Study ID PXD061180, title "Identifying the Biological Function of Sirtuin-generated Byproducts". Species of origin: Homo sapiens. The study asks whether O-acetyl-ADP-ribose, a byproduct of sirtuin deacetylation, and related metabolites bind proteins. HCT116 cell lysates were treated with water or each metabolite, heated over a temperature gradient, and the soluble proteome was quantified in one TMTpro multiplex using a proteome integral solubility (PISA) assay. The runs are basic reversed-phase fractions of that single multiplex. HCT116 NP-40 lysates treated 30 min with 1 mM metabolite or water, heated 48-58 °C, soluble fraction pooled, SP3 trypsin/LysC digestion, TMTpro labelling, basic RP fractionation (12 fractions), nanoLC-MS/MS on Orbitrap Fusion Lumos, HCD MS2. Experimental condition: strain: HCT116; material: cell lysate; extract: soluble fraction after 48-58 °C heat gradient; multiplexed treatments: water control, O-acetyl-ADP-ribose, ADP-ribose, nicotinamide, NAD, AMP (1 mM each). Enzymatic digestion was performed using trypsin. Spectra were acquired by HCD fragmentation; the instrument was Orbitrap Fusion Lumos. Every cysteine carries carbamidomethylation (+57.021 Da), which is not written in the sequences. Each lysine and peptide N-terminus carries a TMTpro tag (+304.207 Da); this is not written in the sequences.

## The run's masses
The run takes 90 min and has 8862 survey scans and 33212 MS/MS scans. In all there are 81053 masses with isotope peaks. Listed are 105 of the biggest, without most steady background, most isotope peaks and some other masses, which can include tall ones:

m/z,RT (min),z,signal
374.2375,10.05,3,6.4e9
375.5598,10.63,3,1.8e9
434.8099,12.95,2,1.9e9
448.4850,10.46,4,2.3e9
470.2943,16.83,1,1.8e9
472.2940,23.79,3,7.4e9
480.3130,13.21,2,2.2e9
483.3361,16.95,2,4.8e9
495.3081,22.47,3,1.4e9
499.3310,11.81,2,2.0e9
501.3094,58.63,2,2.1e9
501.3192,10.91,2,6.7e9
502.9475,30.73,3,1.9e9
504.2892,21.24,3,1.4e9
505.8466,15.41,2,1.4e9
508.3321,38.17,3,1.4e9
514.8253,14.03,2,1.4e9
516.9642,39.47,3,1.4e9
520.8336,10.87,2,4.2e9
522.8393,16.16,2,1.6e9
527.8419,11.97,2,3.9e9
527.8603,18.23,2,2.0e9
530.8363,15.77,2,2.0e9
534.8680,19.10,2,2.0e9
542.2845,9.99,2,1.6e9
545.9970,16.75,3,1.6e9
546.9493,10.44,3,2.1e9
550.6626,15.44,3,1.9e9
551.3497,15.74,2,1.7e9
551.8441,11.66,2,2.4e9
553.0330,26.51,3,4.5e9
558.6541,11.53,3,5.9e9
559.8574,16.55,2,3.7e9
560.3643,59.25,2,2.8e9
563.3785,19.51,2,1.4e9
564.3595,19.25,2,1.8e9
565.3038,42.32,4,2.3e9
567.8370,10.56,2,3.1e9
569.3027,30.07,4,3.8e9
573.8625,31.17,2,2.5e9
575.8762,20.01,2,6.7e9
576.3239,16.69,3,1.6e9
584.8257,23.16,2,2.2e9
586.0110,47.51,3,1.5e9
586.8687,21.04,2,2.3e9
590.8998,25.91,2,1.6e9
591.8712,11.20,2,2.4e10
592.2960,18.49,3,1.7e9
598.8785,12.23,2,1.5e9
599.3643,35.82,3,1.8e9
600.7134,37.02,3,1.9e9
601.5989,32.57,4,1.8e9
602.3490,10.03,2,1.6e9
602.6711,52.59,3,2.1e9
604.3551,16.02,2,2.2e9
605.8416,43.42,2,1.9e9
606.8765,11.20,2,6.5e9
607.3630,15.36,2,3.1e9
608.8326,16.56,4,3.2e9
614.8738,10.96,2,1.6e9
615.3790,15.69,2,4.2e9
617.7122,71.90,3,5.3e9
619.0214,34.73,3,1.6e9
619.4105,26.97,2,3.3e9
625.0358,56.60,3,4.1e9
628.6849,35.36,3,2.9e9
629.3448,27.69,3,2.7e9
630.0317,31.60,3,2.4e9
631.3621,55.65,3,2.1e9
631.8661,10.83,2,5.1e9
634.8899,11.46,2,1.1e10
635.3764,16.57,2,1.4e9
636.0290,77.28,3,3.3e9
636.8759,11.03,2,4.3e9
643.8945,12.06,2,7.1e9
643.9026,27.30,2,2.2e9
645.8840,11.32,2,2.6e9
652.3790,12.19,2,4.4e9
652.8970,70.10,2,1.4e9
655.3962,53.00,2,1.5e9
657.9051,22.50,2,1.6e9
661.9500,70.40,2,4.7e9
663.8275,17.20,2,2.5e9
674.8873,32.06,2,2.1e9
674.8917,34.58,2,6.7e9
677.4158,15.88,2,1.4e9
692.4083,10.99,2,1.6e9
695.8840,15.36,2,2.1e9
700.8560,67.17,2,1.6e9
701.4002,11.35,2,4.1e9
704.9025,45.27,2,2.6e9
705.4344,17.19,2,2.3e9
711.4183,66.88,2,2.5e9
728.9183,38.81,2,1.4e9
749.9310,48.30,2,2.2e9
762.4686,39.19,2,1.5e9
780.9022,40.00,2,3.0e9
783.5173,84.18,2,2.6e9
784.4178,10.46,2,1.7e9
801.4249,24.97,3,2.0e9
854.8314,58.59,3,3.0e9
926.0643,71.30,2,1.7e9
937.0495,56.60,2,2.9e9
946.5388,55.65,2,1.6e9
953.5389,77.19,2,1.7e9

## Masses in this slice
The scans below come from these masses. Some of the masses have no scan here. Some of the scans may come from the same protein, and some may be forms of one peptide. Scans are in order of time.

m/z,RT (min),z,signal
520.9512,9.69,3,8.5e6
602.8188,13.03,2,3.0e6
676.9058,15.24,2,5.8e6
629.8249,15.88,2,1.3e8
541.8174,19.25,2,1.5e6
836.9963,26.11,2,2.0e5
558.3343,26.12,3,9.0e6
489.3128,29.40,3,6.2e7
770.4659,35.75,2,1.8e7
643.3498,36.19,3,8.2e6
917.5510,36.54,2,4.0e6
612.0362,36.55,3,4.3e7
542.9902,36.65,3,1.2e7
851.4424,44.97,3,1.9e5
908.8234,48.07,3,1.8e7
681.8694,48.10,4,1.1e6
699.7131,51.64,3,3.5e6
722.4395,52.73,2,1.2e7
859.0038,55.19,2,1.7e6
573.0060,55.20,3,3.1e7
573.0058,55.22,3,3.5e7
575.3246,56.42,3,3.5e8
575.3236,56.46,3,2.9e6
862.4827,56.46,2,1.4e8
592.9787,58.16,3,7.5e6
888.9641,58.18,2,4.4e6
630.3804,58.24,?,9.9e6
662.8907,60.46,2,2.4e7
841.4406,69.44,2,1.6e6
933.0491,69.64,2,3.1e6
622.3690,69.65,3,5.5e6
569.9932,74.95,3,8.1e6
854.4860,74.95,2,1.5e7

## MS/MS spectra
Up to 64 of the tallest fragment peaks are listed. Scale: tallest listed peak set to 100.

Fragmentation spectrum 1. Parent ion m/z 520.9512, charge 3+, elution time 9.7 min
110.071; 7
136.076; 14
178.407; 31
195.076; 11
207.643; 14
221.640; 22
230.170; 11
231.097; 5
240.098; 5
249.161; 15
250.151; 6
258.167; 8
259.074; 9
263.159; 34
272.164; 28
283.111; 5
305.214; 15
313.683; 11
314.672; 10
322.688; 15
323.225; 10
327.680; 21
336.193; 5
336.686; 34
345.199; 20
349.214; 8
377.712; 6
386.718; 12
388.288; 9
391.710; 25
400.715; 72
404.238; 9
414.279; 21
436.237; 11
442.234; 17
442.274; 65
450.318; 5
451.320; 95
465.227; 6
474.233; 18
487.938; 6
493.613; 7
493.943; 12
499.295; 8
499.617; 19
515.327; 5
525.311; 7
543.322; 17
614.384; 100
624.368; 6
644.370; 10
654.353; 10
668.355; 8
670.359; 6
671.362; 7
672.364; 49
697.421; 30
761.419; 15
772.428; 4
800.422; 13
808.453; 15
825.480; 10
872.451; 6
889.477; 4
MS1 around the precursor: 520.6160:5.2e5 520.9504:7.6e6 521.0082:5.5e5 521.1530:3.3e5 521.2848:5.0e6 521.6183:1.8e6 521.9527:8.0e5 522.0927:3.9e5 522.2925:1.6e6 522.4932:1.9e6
Best candidate: HTEQM(+15.99)YK
Match probability: 0.98
Peak assignments: 110.07 -> imm. H, 136.08 -> imm. Y, 221.64 -> b1 2+, 231.10 -> int TE, 263.16 -> b2-H2O 2+, 272.16 -> b2 2+, 305.21 -> whole tag, 327.68 -> b3-H2O 2+, 336.69 -> b3 2+, 391.71 -> b4-H2O 2+, 400.72 -> b4 2+, 414.28 -> a1, 442.27 -> b1, 451.32 -> y1, 465.23 -> b5-H2O 2+, 474.23 -> b5 2+, 499.62 -> precursor-CH4SO 3+, 515.33 -> a2, 525.31 -> b2-H2O, 543.32 -> b2, 614.38 -> y2, 644.37 -> a3, 654.35 -> b3-H2O, 672.36 -> b3, 697.42 -> y3-CH4SO, 761.42 -> y3, 772.43 -> a4, 800.42 -> b4, 825.48 -> y4-CH4SO, 872.45 -> y4-NH3, 889.48 -> y4

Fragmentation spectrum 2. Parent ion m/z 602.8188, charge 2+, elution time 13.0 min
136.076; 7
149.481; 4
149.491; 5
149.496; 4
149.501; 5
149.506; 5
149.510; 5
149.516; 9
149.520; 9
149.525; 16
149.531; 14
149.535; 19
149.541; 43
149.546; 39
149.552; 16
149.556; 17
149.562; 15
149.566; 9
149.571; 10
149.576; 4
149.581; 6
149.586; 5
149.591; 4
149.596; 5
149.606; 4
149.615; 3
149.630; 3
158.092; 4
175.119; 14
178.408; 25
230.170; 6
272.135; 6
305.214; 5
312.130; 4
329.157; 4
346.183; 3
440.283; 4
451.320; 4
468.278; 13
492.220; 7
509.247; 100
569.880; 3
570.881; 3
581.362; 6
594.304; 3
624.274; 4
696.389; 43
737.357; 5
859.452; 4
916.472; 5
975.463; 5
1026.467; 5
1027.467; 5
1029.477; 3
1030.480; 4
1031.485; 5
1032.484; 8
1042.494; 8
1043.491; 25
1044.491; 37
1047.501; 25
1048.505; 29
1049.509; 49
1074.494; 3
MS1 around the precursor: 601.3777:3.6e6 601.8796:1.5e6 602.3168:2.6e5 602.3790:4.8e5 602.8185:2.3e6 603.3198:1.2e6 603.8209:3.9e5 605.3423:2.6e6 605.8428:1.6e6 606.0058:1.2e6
Best candidate: YIDYGNR
Match probability: 0.99
Peak assignments: 136.08 -> imm. Y, 158.09 -> y1-NH3, 175.12 -> y1, 272.14 -> y2-NH3, 305.21 -> whole tag, 329.16 -> y3-NH3, 346.18 -> y3, 440.28 -> a1, 468.28 -> b1, 492.22 -> y4-NH3, 509.25 -> y4, 581.36 -> b2, 594.30 -> precursor-NH3 2+, 624.27 -> y5, 696.39 -> b3, 737.36 -> y6, 859.45 -> b4, 916.47 -> b5

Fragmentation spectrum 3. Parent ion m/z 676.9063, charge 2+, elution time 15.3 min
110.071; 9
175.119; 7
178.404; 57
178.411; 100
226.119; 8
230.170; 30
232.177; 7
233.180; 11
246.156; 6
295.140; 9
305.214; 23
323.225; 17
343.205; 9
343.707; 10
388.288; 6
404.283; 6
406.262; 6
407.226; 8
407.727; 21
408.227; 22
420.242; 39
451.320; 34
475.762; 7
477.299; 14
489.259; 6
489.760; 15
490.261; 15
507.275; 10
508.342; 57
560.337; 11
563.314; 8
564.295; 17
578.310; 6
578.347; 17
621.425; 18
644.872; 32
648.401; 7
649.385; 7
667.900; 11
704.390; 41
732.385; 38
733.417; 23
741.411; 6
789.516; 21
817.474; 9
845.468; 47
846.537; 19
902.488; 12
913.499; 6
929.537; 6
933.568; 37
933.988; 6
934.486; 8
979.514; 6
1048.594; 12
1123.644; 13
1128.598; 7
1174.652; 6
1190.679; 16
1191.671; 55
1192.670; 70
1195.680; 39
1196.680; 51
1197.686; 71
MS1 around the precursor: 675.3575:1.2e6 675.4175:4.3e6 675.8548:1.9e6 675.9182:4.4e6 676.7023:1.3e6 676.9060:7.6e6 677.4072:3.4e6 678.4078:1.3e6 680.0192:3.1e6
Best candidate: DSGPAIGK
Match probability: 0.99
Peak assignments: 226.12 -> int GPA, 305.21 -> whole tag, 420.24 -> b1, 451.32 -> y1, 489.26 -> b2-H2O, 507.28 -> b2, 508.34 -> y2, 564.30 -> b3, 621.43 -> y3, 667.90 -> precursor-H2O 2+, 704.39 -> a5, 732.39 -> b5, 789.52 -> y5, 817.47 -> a6, 845.47 -> b6, 846.54 -> y6, 902.49 -> b7, 933.57 -> y7

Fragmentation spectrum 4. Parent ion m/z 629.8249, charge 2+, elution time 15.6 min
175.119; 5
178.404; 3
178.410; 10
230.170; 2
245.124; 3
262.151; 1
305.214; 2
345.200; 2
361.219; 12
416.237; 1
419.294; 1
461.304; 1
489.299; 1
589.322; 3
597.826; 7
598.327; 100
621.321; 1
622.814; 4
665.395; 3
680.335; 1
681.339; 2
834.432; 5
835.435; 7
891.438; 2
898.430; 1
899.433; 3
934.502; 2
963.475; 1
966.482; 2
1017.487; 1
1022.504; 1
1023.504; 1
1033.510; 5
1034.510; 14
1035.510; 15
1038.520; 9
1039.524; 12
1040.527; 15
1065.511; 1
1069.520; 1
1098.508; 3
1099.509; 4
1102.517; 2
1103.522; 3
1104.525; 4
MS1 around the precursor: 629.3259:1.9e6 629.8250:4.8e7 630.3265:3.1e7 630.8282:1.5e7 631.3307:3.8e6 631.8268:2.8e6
Best candidate: PSM(+15.99)FDVSR
Match probability: 0.65
Peak assignments: 175.12 -> y1, 245.12 -> y2-NH3, 262.15 -> y2, 305.21 -> whole tag, 361.22 -> y3, 461.30 -> a2, 489.30 -> b2, 597.83 -> precursor-CH4SO 2+, 834.43 -> b5-CH4SO, 898.43 -> b5

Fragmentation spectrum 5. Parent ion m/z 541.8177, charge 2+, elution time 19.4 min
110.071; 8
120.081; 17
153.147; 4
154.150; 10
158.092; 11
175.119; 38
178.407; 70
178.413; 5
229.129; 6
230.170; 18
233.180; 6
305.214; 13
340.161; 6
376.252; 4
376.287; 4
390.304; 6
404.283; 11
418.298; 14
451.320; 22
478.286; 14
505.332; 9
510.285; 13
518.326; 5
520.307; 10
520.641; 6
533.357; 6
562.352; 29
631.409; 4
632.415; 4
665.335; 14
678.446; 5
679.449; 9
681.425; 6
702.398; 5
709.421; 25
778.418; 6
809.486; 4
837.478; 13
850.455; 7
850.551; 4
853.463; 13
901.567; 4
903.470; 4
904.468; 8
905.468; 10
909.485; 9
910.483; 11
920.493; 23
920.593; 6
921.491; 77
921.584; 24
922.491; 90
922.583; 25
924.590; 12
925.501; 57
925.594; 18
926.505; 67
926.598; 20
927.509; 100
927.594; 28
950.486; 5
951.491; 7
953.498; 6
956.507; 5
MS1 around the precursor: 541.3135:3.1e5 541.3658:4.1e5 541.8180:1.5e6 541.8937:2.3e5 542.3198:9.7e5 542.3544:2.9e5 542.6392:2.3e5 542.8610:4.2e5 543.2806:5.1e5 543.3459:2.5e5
Best candidate: LSGFQAR
Match probability: 0.98
Peak assignments: 120.08 -> imm. F, 158.09 -> y1-NH3, 175.12 -> y1, 229.13 -> y2-NH3, 305.21 -> whole tag, 390.30 -> a1, 418.30 -> b1, 505.33 -> b2, 562.35 -> b3, 665.34 -> y6, 681.43 -> a4, 709.42 -> b4, 809.49 -> a5, 837.48 -> b5

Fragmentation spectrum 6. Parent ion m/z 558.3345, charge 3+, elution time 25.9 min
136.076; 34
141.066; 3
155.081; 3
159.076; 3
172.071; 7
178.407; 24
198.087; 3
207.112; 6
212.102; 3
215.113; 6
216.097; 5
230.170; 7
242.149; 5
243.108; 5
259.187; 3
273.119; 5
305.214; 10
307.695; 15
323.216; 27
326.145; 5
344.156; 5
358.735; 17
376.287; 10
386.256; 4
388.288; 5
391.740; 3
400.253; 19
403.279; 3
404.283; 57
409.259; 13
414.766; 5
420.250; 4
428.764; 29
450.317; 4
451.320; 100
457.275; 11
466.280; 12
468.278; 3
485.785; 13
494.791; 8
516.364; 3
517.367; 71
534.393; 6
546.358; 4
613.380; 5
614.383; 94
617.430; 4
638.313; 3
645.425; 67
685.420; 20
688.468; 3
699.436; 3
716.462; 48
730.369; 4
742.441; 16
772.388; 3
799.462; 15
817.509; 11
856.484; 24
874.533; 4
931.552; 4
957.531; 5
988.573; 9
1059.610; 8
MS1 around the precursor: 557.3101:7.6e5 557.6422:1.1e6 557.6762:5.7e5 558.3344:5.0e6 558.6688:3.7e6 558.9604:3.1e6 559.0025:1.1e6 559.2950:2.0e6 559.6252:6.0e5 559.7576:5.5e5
Best candidate: VIQATGGGAYK
Match probability: 0.99
Peak assignments: 136.08 -> imm. Y, 141.07 -> int TG-H2O, 159.08 -> int TG, 172.07 -> int GGG, 198.09 -> int TGG-H2O, 216.10 -> int TGG, 242.15 -> int IQ, 243.11 -> int GGGA, 273.12 -> int TGGG, 305.21 -> whole tag, 307.70 -> y2 2+, 376.29 -> a1, 404.28 -> b1, 451.32 -> y1, 517.37 -> b2, 614.38 -> y2, 617.43 -> a3, 645.43 -> b3, 685.42 -> y3, 688.47 -> a4, 699.44 -> b4-NH3, 716.46 -> b4, 742.44 -> y4, 799.46 -> y5, 817.51 -> b5, 856.48 -> y6, 874.53 -> b6, 931.55 -> b7, 957.53 -> y7, 988.57 -> b8, 1059.61 -> b9

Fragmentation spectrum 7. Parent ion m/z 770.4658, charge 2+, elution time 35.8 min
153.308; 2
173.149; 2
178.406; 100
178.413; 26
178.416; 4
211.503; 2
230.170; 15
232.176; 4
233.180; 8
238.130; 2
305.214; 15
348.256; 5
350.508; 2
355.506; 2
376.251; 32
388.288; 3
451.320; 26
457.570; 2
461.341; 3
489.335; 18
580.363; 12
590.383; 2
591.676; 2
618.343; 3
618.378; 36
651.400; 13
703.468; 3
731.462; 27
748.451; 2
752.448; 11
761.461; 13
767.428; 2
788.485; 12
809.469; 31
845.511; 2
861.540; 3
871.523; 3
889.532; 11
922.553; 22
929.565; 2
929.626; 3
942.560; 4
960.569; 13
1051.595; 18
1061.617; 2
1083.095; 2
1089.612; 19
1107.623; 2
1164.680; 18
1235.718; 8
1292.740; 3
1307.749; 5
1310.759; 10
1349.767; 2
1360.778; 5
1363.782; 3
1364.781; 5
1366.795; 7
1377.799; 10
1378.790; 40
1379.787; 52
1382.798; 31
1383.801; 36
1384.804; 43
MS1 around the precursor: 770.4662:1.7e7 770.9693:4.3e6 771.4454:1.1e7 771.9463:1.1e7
Best candidate: ALELGTAEK
Match probability: 0.99
Peak assignments: 305.21 -> whole tag, 348.26 -> a1, 376.25 -> b1, 451.32 -> y1, 461.34 -> a2, 489.34 -> b2, 580.36 -> y2, 590.38 -> a3, 618.38 -> b3, 651.40 -> y3, 703.47 -> a4, 731.46 -> b4, 752.45 -> y4, 761.46 -> precursor-H2O 2+, 788.49 -> b5, 809.47 -> y5, 861.54 -> a6, 871.52 -> b6-H2O, 889.53 -> b6, 922.55 -> y6, 942.56 -> b7-H2O, 960.57 -> b7, 1051.60 -> y7, 1061.62 -> a8, 1089.61 -> b8, 1164.68 -> y8

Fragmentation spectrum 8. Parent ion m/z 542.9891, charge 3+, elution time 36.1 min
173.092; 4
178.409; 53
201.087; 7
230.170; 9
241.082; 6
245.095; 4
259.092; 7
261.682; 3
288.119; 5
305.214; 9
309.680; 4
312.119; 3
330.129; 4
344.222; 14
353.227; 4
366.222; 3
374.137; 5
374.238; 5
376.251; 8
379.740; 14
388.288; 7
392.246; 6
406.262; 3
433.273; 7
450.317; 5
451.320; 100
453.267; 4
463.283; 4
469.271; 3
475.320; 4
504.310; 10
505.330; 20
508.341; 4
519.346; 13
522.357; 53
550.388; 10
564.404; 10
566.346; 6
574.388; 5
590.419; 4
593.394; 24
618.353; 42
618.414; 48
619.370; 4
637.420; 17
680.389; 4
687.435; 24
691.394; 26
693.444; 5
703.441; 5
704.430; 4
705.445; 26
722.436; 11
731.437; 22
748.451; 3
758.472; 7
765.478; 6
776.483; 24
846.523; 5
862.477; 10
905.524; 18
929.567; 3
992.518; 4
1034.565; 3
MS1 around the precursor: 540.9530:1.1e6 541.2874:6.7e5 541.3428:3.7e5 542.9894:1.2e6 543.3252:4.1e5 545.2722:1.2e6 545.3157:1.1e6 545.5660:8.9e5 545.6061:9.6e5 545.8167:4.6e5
Best candidate: SLLSAEEAAK
Match probability: 0.99
Peak assignments: 173.09 -> int AE-CO, 201.09 -> int AE, 241.08 -> int EE-H2O, 259.09 -> int EE, 261.68 -> y2 2+, 288.12 -> int SAE, 305.21 -> whole tag, 312.12 -> int AEE-H2O, 330.13 -> int AEE, 392.25 -> b1, 451.32 -> y1, 505.33 -> b2, 522.36 -> y2, 590.42 -> a3, 593.39 -> y3, 618.41 -> b3, 687.44 -> b4-H2O, 704.43 -> y4-H2O, 705.45 -> b4, 722.44 -> y4, 758.47 -> b5-H2O, 776.48 -> b5, 905.52 -> b6, 992.52 -> y7-NH3, 1034.57 -> b7

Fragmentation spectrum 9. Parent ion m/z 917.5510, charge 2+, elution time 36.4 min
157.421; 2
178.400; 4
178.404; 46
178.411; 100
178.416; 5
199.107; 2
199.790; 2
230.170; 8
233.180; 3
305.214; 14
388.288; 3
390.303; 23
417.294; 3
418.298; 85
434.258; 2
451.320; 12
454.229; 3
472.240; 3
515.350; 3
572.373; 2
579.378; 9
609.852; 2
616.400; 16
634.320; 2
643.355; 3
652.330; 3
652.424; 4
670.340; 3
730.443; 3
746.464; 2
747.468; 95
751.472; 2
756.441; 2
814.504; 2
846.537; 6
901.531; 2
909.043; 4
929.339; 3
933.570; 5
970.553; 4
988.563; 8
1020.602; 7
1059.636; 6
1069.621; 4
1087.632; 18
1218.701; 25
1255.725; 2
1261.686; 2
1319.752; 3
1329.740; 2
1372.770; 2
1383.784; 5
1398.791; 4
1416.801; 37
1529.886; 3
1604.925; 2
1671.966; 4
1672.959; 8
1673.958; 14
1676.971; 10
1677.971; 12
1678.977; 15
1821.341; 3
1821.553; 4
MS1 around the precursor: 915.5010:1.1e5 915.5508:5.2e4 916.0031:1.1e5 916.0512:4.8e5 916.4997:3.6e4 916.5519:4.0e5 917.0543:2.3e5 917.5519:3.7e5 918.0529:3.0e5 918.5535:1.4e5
Best candidate: LPTPTSSVPAQK
Match probability: 0.99
Peak assignments: 199.11 -> int PT, 305.21 -> whole tag, 390.30 -> a1, 418.30 -> b1, 451.32 -> y1, 472.24 -> int PTSSV, 515.35 -> b2, 579.38 -> y2, 609.85 -> y9 2+, 616.40 -> b3, 730.44 -> y4-NH3, 747.47 -> y4, 814.50 -> b5, 846.54 -> y5, 901.53 -> b6, 909.04 -> precursor-NH3 2+, 933.57 -> y6, 970.55 -> b7-H2O, 988.56 -> b7, 1020.60 -> y7, 1059.64 -> a8, 1069.62 -> b8-H2O, 1087.63 -> b8, 1218.70 -> y9, 1255.73 -> b10, 1319.75 -> y10, 1383.78 -> b11, 1398.79 -> y11-H2O, 1416.80 -> y11

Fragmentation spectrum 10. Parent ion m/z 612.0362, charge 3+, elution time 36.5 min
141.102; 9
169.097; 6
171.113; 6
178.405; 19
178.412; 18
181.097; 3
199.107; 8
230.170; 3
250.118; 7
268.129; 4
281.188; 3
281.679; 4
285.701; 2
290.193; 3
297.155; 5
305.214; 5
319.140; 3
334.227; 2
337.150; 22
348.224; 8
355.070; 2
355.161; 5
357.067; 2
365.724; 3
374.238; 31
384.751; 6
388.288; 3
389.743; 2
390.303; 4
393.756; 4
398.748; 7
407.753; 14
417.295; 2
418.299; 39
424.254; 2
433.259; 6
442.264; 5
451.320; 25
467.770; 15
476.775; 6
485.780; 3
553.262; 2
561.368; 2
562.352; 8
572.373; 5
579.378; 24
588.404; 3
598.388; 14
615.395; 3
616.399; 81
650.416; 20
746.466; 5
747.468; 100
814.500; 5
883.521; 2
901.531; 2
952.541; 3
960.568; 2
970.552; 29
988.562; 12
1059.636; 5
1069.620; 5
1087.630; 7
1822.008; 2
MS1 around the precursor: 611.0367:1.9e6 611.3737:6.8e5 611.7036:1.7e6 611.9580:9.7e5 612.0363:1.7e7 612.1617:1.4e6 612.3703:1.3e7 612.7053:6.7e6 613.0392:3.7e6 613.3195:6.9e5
Same neutral mass as scan 9, in a different charge state and at about the same time. Shared peaks include scan 9's b3, b5, b6, b7, b8, y1, y2 and y4.
Best candidate: LPTPTSSVPAQK
Match probability: 0.99
Peak assignments: 141.10 -> int PA-CO, 169.10 -> int PA, 171.11 -> int PT-CO, 181.10 -> int PT-H2O, 199.11 -> int PT, 281.68 -> y2-NH3 2+, 290.19 -> y2 2+, 297.16 -> int PAQ, 305.21 -> whole tag, 365.72 -> y4-NH3 2+, 374.24 -> y4 2+, 390.30 -> a1, 418.30 -> b1, 451.32 -> y1, 561.37 -> y2-H2O, 562.35 -> y2-NH3, 579.38 -> y2, 588.40 -> a3, 598.39 -> b3-H2O, 616.40 -> b3, 650.42 -> y3, 747.47 -> y4, 814.50 -> b5, 883.52 -> b6-H2O, 901.53 -> b6, 960.57 -> a7, 970.55 -> b7-H2O, 988.56 -> b7, 1059.64 -> a8, 1069.62 -> b8-H2O, 1087.63 -> b8

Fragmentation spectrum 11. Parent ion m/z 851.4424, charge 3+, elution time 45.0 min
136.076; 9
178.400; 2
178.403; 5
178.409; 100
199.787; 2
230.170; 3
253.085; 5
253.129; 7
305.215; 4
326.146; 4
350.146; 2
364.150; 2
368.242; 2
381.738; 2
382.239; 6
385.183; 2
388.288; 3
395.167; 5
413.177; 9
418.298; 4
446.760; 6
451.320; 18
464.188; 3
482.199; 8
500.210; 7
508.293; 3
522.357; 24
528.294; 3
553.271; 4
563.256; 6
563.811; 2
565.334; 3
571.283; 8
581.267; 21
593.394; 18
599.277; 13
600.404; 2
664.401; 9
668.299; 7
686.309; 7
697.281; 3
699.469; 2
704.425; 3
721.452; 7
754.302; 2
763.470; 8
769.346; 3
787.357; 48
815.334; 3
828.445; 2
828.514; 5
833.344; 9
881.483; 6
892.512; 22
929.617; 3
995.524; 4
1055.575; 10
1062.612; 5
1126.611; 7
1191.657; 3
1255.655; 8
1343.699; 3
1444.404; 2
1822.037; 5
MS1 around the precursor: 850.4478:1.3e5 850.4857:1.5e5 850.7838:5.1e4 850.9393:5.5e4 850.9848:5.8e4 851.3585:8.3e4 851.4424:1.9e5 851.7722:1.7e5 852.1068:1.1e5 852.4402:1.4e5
Best candidate: LM(+15.99)VVEYAESTNNCQAAK
Match probability: 0.90
Peak assignments: 136.08 -> imm. Y, 305.22 -> whole tag, 364.15 -> int EYA, 418.30 -> b1, 451.32 -> y1, 522.36 -> y2, 565.33 -> b2, 593.39 -> y3, 600.40 -> b3-CH4SO, 664.40 -> b3, 699.47 -> b4-CH4SO, 704.43 -> y4-NH3, 721.45 -> y4, 763.47 -> b4, 828.51 -> b5-CH4SO, 881.48 -> y5, 892.51 -> b5, 995.52 -> y6, 1055.58 -> b6, 1062.61 -> b7-CH4SO, 1126.61 -> b7, 1191.66 -> b8-CH4SO, 1255.66 -> b8

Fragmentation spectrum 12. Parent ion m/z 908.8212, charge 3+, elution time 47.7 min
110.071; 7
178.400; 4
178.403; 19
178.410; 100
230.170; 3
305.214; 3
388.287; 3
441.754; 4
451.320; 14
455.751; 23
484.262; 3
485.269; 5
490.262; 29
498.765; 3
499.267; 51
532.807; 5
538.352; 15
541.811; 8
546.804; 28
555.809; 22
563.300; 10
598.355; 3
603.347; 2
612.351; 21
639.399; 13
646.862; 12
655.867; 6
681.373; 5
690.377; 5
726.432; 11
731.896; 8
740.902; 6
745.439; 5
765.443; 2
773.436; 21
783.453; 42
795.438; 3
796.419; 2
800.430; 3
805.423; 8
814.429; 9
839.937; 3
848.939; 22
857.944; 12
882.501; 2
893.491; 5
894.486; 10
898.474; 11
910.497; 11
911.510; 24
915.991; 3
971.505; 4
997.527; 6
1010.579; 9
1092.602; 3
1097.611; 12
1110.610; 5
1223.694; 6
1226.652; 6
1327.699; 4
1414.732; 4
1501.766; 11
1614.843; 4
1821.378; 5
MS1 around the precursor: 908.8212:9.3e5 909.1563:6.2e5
Best candidate: EEPLHSIISSTESVQGSTSK
Match probability: 0.99
Peak assignments: 110.07 -> imm. H, 305.21 -> whole tag, 451.32 -> y1, 455.75 -> b5 2+, 490.26 -> b6-H2O 2+, 499.27 -> b6 2+, 538.35 -> y2, 546.80 -> b7-H2O 2+, 555.81 -> b7 2+, 563.30 -> b2, 603.35 -> b8-H2O 2+, 612.35 -> b8 2+, 639.40 -> y3, 646.86 -> b9-H2O 2+, 655.87 -> b9 2+, 690.38 -> b10-H2O 2+, 726.43 -> y4, 740.90 -> b11-H2O 2+, 745.44 -> a4, 765.44 -> y5-H2O, 773.44 -> b4, 783.45 -> y5, 805.42 -> b12-H2O 2+, 814.43 -> b12 2+, 848.94 -> b13-H2O 2+, 857.94 -> b13 2+, 882.50 -> a5, 894.49 -> y6-NH3, 898.47 -> b14-H2O 2+, 910.50 -> b5, 911.51 -> y6, 971.51 -> b15 2+, 997.53 -> b6, 1010.58 -> y7, 1092.60 -> b7-H2O, 1097.61 -> y8, 1110.61 -> b7, 1223.69 -> b8, 1226.65 -> y9, 1327.70 -> y10, 1414.73 -> y11, 1501.77 -> y12, 1614.84 -> y13

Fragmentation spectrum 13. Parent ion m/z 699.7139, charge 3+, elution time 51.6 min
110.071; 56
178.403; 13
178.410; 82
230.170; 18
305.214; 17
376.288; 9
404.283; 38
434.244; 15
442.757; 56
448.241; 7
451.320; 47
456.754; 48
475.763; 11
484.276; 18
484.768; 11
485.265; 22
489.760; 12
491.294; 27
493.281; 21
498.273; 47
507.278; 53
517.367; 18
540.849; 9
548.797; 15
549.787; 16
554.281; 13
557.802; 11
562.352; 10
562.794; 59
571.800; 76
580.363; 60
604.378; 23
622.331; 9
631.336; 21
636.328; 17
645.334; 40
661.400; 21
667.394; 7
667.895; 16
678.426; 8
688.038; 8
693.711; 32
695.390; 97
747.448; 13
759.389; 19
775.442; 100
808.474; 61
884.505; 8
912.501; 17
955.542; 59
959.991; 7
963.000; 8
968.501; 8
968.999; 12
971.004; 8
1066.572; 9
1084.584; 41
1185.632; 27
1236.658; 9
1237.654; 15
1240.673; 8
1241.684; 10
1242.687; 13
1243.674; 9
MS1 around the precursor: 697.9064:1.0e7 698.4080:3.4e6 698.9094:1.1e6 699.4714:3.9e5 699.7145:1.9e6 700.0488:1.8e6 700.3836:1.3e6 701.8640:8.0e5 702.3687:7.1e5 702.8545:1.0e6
Best candidate: WIGNHTEFLDEK
Match probability: 0.99
Peak assignments: 110.07 -> imm. H, 305.21 -> whole tag, 448.24 -> b5-NH3 2+, 451.32 -> y1, 456.75 -> b5 2+, 491.29 -> b1, 498.27 -> b6-H2O 2+, 507.28 -> b6 2+, 562.35 -> y2-H2O, 562.79 -> b7-H2O 2+, 571.80 -> b7 2+, 580.36 -> y2, 604.38 -> b2, 636.33 -> b8-H2O 2+, 645.33 -> b8 2+, 661.40 -> b3, 693.71 -> precursor-H2O 3+, 695.39 -> y3, 747.45 -> a4, 759.39 -> b10 2+, 775.44 -> b4, 808.47 -> y4, 884.51 -> a5, 912.50 -> b5, 955.54 -> y5, 1066.57 -> y6-H2O, 1084.58 -> y6, 1185.63 -> y7

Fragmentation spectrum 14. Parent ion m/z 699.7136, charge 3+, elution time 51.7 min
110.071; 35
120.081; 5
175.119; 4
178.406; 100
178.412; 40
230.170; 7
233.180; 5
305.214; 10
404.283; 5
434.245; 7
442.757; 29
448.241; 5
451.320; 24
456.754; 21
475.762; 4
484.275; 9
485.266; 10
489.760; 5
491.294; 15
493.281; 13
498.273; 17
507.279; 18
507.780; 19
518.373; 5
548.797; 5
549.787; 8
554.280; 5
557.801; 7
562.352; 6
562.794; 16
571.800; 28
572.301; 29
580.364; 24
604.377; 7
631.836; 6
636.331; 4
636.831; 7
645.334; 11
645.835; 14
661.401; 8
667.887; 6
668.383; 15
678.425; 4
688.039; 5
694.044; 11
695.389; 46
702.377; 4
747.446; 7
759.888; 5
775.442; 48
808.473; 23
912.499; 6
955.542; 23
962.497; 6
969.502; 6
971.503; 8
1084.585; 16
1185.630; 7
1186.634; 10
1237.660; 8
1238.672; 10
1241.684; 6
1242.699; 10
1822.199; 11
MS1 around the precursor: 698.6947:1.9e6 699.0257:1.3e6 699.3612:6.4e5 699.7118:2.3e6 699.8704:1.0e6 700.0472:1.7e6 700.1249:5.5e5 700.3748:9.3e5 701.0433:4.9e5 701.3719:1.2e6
Same precursor as scan 13 and at about the same time. Recurring here: scan 13's b8 2+, y1, y2, y3, y4, y5, y6 and y7.
Best candidate: WIGNHTEFLDEK
Match probability: 0.99
Peak assignments: 110.07 -> imm. H, 120.08 -> imm. F, 305.21 -> whole tag, 448.24 -> b5-NH3 2+, 451.32 -> y1, 456.75 -> b5 2+, 491.29 -> b1, 498.27 -> b6-H2O 2+, 507.28 -> b6 2+, 507.78 -> b6 2+ iso1, 562.35 -> y2-H2O, 562.79 -> b7-H2O 2+, 571.80 -> b7 2+, 572.30 -> b7 2+ iso1, 580.36 -> y2, 604.38 -> b2, 636.33 -> b8-H2O 2+, 645.33 -> b8 2+, 645.84 -> b8 2+ iso1, 661.40 -> b3, 694.04 -> precursor-NH3 3+, 695.39 -> y3, 747.45 -> a4, 775.44 -> b4, 808.47 -> y4, 912.50 -> b5, 955.54 -> y5, 1084.59 -> y6, 1185.63 -> y7, 1186.63 -> y7 iso1

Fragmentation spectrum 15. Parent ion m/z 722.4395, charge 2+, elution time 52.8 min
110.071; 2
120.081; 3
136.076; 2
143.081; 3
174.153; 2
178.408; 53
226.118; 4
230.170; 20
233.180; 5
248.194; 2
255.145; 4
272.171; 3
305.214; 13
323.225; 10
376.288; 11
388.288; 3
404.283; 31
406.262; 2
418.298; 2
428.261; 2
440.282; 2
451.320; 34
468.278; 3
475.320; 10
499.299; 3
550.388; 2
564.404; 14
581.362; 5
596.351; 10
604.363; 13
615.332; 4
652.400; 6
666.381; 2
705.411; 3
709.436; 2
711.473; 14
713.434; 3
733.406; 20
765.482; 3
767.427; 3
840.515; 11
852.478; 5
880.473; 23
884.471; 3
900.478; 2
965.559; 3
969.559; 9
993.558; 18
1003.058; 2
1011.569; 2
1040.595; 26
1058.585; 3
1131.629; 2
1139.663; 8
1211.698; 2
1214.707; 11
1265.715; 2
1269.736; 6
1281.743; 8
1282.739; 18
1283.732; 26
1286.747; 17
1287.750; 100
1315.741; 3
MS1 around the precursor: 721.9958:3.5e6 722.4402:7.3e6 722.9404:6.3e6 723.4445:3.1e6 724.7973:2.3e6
Best candidate: VAEEFLK
Match probability: 0.99
Peak assignments: 120.08 -> imm. F, 305.21 -> whole tag, 376.29 -> a1, 404.28 -> b1, 451.32 -> y1, 475.32 -> b2, 564.40 -> y2, 604.36 -> b3, 705.41 -> a4, 711.47 -> y3, 713.43 -> precursor-H2O 2+, 733.41 -> b4, 840.52 -> y4, 852.48 -> a5, 880.47 -> b5, 965.56 -> a6, 969.56 -> y5, 993.56 -> b6, 1040.60 -> y6

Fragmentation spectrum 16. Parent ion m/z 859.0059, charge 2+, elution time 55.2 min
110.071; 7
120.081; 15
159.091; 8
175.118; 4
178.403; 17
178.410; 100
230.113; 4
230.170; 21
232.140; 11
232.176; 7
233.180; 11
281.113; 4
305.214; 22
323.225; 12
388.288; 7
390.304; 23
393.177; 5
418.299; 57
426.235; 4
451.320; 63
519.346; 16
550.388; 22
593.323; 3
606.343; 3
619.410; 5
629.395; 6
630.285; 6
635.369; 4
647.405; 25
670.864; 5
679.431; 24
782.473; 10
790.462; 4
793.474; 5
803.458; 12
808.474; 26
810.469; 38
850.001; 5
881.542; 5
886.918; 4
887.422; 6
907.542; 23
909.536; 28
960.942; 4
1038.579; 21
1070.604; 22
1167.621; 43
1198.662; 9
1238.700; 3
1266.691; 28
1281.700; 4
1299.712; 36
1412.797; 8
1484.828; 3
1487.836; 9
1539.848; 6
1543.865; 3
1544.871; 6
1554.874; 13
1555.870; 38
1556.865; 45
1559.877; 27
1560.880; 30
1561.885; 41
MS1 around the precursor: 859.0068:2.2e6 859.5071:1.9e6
Best candidate: ITQYVEEVK
Match probability: 0.99
Peak assignments: 230.11 -> int TQ, 305.21 -> whole tag, 390.30 -> a1, 393.18 -> int TQY, 418.30 -> b1, 451.32 -> y1, 519.35 -> b2, 550.39 -> y2, 619.41 -> a3, 629.40 -> b3-H2O, 647.41 -> b3, 679.43 -> y3, 782.47 -> a4, 790.46 -> y4-H2O, 808.47 -> y4, 810.47 -> b4, 850.00 -> precursor-H2O 2+, 881.54 -> a5, 907.54 -> y5, 909.54 -> b5, 1038.58 -> b6, 1070.60 -> y6, 1167.62 -> b7, 1198.66 -> y7, 1238.70 -> a8, 1266.69 -> b8, 1281.70 -> y8-H2O, 1299.71 -> y8

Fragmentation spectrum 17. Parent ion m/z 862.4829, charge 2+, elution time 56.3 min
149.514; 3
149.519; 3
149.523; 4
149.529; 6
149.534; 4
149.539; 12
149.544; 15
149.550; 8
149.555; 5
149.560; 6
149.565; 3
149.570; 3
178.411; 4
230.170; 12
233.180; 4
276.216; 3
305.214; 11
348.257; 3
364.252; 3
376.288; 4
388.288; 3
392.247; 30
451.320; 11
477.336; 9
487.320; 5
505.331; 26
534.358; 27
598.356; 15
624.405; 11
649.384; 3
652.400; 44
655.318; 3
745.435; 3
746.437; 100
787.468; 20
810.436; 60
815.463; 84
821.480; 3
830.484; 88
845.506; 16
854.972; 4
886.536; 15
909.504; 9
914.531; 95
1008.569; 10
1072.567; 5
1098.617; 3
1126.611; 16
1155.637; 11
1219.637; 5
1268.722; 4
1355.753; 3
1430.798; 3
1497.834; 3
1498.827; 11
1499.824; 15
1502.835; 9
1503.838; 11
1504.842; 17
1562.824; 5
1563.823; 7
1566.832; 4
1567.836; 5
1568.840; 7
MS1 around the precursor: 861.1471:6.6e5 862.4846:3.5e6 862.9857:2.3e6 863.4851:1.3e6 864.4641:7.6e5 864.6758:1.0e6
Best candidate: SIFYVPDM(+15.99)K
Match probability: 0.99
Peak assignments: 305.21 -> whole tag, 364.25 -> a1, 392.25 -> b1, 451.32 -> y1, 477.34 -> a2, 487.32 -> b2-H2O, 505.33 -> b2, 534.36 -> y2-CH4SO, 598.36 -> y2, 624.41 -> a3, 649.38 -> y3-CH4SO, 652.40 -> b3, 746.44 -> y4-CH4SO, 787.47 -> a4, 810.44 -> y4, 815.46 -> b4, 830.48 -> precursor-CH4SO 2+, 845.51 -> y5-CH4SO, 886.54 -> a5, 909.50 -> y5, 914.53 -> b5, 1008.57 -> y6-CH4SO, 1072.57 -> y6, 1098.62 -> a7, 1126.61 -> b7, 1155.64 -> y7-CH4SO, 1219.64 -> y7, 1268.72 -> y8-CH4SO

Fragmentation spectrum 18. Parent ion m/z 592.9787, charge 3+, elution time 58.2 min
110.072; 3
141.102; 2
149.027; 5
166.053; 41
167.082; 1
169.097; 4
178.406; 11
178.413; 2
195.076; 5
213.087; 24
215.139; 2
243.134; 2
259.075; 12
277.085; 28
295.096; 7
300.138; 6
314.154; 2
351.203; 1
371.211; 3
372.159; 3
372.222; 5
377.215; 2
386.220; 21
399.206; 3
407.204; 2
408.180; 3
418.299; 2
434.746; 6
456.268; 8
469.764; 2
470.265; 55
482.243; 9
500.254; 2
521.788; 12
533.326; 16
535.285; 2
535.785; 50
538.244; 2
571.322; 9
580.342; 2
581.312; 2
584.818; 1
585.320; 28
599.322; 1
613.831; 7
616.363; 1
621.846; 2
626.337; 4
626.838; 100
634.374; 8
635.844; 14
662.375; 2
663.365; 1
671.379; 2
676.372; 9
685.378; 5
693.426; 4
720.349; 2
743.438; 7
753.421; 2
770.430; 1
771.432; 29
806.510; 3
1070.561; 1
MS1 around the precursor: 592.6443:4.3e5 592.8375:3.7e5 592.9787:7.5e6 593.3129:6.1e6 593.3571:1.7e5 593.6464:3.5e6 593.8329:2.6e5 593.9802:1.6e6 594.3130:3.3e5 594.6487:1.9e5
Best candidate: LDTHPAMVTVLEM(+15.99)
Match probability: 0.99
Peak assignments: 110.07 -> imm. H, 141.10 -> int PA-CO, 166.05 -> y1, 169.10 -> int PA, 215.14 -> int LE-CO, 243.13 -> int LE, 277.09 -> y2-H2O, 295.10 -> y2, 300.14 -> int PAM, 377.22 -> b4-H2O 2+, 386.22 -> b4 2+, 399.21 -> int PAMV, 407.20 -> int THPA, 408.18 -> y3, 418.30 -> b1, 434.75 -> b5 2+, 470.27 -> b6 2+, 500.25 -> int PAMVT, 533.33 -> b2, 535.79 -> b7 2+, 585.32 -> b8 2+, 599.32 -> int PAMVTV, 616.36 -> b3-H2O, 626.84 -> b9-H2O 2+, 634.37 -> b3, 635.84 -> b9 2+, 676.37 -> b10-H2O 2+, 685.38 -> b10 2+, 743.44 -> a4, 753.42 -> b4-H2O, 771.43 -> b4, 1070.56 -> b7

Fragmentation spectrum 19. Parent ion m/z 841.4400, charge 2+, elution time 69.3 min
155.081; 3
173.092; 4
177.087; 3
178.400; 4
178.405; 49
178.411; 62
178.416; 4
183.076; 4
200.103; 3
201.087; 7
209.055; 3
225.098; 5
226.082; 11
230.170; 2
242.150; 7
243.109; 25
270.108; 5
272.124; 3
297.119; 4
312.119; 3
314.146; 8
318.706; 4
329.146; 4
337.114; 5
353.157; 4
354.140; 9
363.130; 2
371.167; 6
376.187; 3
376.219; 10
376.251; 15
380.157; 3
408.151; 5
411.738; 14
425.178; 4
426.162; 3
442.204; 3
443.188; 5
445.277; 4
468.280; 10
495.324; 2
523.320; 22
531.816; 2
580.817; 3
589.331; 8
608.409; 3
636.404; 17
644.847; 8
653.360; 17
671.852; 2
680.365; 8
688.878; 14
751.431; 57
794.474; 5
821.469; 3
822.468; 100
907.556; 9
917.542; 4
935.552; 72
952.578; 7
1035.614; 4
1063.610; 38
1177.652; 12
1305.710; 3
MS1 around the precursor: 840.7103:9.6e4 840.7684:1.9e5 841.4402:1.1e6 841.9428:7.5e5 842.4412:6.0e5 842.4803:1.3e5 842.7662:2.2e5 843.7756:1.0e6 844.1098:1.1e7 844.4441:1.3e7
Best candidate: AFLDALQNQAEAS
Match probability: 0.99
Peak assignments: 173.09 -> int AE-CO, 177.09 -> y2, 183.08 -> int AE-H2O, 200.10 -> int QA, 201.09 -> int AE, 242.15 -> int LQ, 243.11 -> int QN, 272.12 -> int AEA, 314.15 -> int NQA, 329.15 -> int QAE, 371.17 -> int QNQ, 376.19 -> int FLD, 376.25 -> b1, 442.20 -> int QNQA, 443.19 -> int NQAE, 495.32 -> a2, 523.32 -> b2, 608.41 -> a3, 636.40 -> b3, 751.43 -> b4, 794.47 -> a5, 822.47 -> b5, 907.56 -> a6, 917.54 -> b6-H2O, 935.55 -> b6, 1035.61 -> a7, 1063.61 -> b7, 1177.65 -> b8, 1305.71 -> b9

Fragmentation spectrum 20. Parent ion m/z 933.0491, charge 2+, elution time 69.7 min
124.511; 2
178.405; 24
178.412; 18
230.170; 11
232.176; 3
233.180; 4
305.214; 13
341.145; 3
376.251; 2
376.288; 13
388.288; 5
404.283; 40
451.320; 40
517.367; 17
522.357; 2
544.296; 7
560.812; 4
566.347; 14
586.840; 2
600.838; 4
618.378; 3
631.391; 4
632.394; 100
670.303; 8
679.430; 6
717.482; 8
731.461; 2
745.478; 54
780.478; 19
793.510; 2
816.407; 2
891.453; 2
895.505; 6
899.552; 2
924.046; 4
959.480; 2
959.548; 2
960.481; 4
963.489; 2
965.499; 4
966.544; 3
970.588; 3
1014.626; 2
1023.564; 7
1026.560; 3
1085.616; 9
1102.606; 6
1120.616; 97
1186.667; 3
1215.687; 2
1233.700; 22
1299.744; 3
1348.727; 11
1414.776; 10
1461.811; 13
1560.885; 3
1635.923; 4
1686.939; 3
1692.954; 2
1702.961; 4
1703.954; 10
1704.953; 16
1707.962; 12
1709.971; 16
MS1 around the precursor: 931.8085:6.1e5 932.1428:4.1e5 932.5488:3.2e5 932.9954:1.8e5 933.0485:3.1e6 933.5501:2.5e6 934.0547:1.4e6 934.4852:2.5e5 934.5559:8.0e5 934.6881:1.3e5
Best candidate: VIDIPGADTLDK
Match probability: 0.99
Peak assignments: 305.21 -> whole tag, 341.15 -> int PGAD, 376.29 -> a1, 404.28 -> b1, 451.32 -> y1, 517.37 -> b2, 560.81 -> y8 2+, 566.35 -> y2, 632.39 -> b3, 679.43 -> y3, 717.48 -> a4, 745.48 -> b4, 780.48 -> y4, 895.51 -> y5, 899.55 -> b6, 924.05 -> precursor-H2O 2+, 966.54 -> y6, 970.59 -> b7, 1023.56 -> y7, 1085.62 -> b8, 1102.61 -> y8-H2O, 1120.62 -> y8, 1186.67 -> b9, 1215.69 -> y9-H2O, 1233.70 -> y9, 1299.74 -> b10, 1348.73 -> y10, 1414.78 -> b11, 1461.81 -> y11

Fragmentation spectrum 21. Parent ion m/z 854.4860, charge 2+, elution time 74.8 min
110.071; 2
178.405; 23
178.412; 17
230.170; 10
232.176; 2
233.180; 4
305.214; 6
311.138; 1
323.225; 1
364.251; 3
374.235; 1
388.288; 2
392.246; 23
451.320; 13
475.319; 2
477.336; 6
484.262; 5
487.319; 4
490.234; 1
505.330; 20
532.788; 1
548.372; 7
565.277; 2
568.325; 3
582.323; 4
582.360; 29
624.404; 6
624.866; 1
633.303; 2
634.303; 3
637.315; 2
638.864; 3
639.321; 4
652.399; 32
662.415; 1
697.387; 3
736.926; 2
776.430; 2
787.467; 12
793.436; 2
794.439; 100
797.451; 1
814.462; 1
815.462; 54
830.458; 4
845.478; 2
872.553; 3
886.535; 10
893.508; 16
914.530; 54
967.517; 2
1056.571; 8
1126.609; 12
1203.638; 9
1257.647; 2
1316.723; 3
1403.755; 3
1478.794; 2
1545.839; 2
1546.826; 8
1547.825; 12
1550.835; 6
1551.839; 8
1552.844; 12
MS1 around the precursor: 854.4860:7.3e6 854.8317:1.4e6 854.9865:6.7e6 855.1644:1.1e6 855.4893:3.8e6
Compared with scan 17, the neutral mass is about 15.99 Da lighter. The peaks in common include that scan's b1, b2, b3, b4, b5, b7 and y1. Shifted by that mass: that scan's y2 to 582.36, y4 to 794.44, y5 to 893.51, y6 to 1056.57, y7 to 1203.64.
Best candidate: SIFYVPDMK
Match probability: 0.99
Peak assignments: 305.21 -> whole tag, 311.14 -> int FY, 364.25 -> a1, 392.25 -> b1, 451.32 -> y1, 477.34 -> a2, 487.32 -> b2-H2O, 505.33 -> b2, 582.36 -> y2, 624.40 -> a3, 652.40 -> b3, 697.39 -> y3, 776.43 -> y4-H2O, 787.47 -> a4, 794.44 -> y4, 797.45 -> b4-H2O, 815.46 -> b4, 845.48 -> precursor-H2O 2+, 886.54 -> a5, 893.51 -> y5, 914.53 -> b5, 1056.57 -> y6, 1126.61 -> b7, 1203.64 -> y7, 1257.65 -> b8, 1316.72 -> y8

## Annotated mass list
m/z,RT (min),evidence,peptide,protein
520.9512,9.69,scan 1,HTEQM(+15.99)YK,ARPC4
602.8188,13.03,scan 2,YIDYGNR,SND1
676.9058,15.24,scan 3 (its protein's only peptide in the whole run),DSGPAIGK,ZKSCAN1 (rests on one peptide)
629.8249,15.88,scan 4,PSM(+15.99)FDVSR (uncertain),"TRAP1, if the peptide is right"
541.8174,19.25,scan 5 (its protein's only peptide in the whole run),LSGFQAR,ITSN2 (rests on one peptide)
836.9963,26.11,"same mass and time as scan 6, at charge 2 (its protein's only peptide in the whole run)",VIQATGGGAYK,PANK4 (rests on one peptide)
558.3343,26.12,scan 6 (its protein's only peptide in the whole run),VIQATGGGAYK,PANK4 (rests on one peptide)
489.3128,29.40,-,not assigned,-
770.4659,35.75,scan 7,ALELGTAEK,RAP1GDS1
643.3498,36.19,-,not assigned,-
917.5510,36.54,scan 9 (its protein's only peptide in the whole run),LPTPTSSVPAQK,WAC (rests on one peptide)
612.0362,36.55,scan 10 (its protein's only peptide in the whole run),LPTPTSSVPAQK,WAC (rests on one peptide)
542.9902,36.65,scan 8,SLLSAEEAAK,SND1
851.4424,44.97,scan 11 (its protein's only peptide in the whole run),LM(+15.99)VVEYAESTNNCQAAK,POGK (rests on one peptide)
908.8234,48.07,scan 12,EEPLHSIISSTESVQGSTSK,TRAP1
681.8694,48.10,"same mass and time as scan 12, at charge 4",EEPLHSIISSTESVQGSTSK,TRAP1
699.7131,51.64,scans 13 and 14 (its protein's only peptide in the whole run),WIGNHTEFLDEK,RINT1 (rests on one peptide)
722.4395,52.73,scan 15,VAEEFLK,ARPC4
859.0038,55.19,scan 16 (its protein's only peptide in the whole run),ITQYVEEVK,STX2 (rests on one peptide)
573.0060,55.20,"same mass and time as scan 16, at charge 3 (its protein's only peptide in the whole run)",ITQYVEEVK,STX2 (rests on one peptide)
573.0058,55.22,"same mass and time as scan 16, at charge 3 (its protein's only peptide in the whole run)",ITQYVEEVK,STX2 (rests on one peptide)
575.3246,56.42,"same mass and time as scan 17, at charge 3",SIFYVPDM(+15.99)K,TRAP1
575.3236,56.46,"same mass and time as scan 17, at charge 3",SIFYVPDM(+15.99)K,TRAP1
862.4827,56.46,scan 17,SIFYVPDM(+15.99)K,TRAP1
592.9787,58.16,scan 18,LDTHPAMVTVLEM(+15.99),TRAP1
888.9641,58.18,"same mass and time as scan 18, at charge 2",LDTHPAMVTVLEM(+15.99),TRAP1
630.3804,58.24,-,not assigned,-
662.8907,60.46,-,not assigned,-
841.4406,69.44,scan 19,AFLDALQNQAEAS,TRAP1
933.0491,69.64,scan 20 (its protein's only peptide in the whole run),VIDIPGADTLDK,ACSL4 (rests on one peptide)
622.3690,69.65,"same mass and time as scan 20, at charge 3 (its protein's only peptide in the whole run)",VIDIPGADTLDK,ACSL4 (rests on one peptide)
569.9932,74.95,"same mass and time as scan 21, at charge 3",SIFYVPDMK,TRAP1
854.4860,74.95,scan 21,SIFYVPDMK,TRAP1

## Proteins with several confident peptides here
- Scans 1 and 15: 2 peptides of Actin-related protein 2/3 complex subunit 4 (ARPC4, P59998). These scans cover residues 122-128 and 160-166 of its 168 residues.
- Scans 2 and 8: 2 peptides of Staphylococcal nuclease domain-containing protein 1 (SND1, Q7KZF4). These scans cover residues 642-651 and 763-769 of its 910 residues.
- Scans 12, 17, 18, 19 and 21: 4 peptides of Heat shock protein 75 kDa, mitochondrial (TRAP1, Q12931). These scans cover residues 68-87, 182-194, 341-349 and 603-615 of its 704 residues. Scan 4 may belong here too.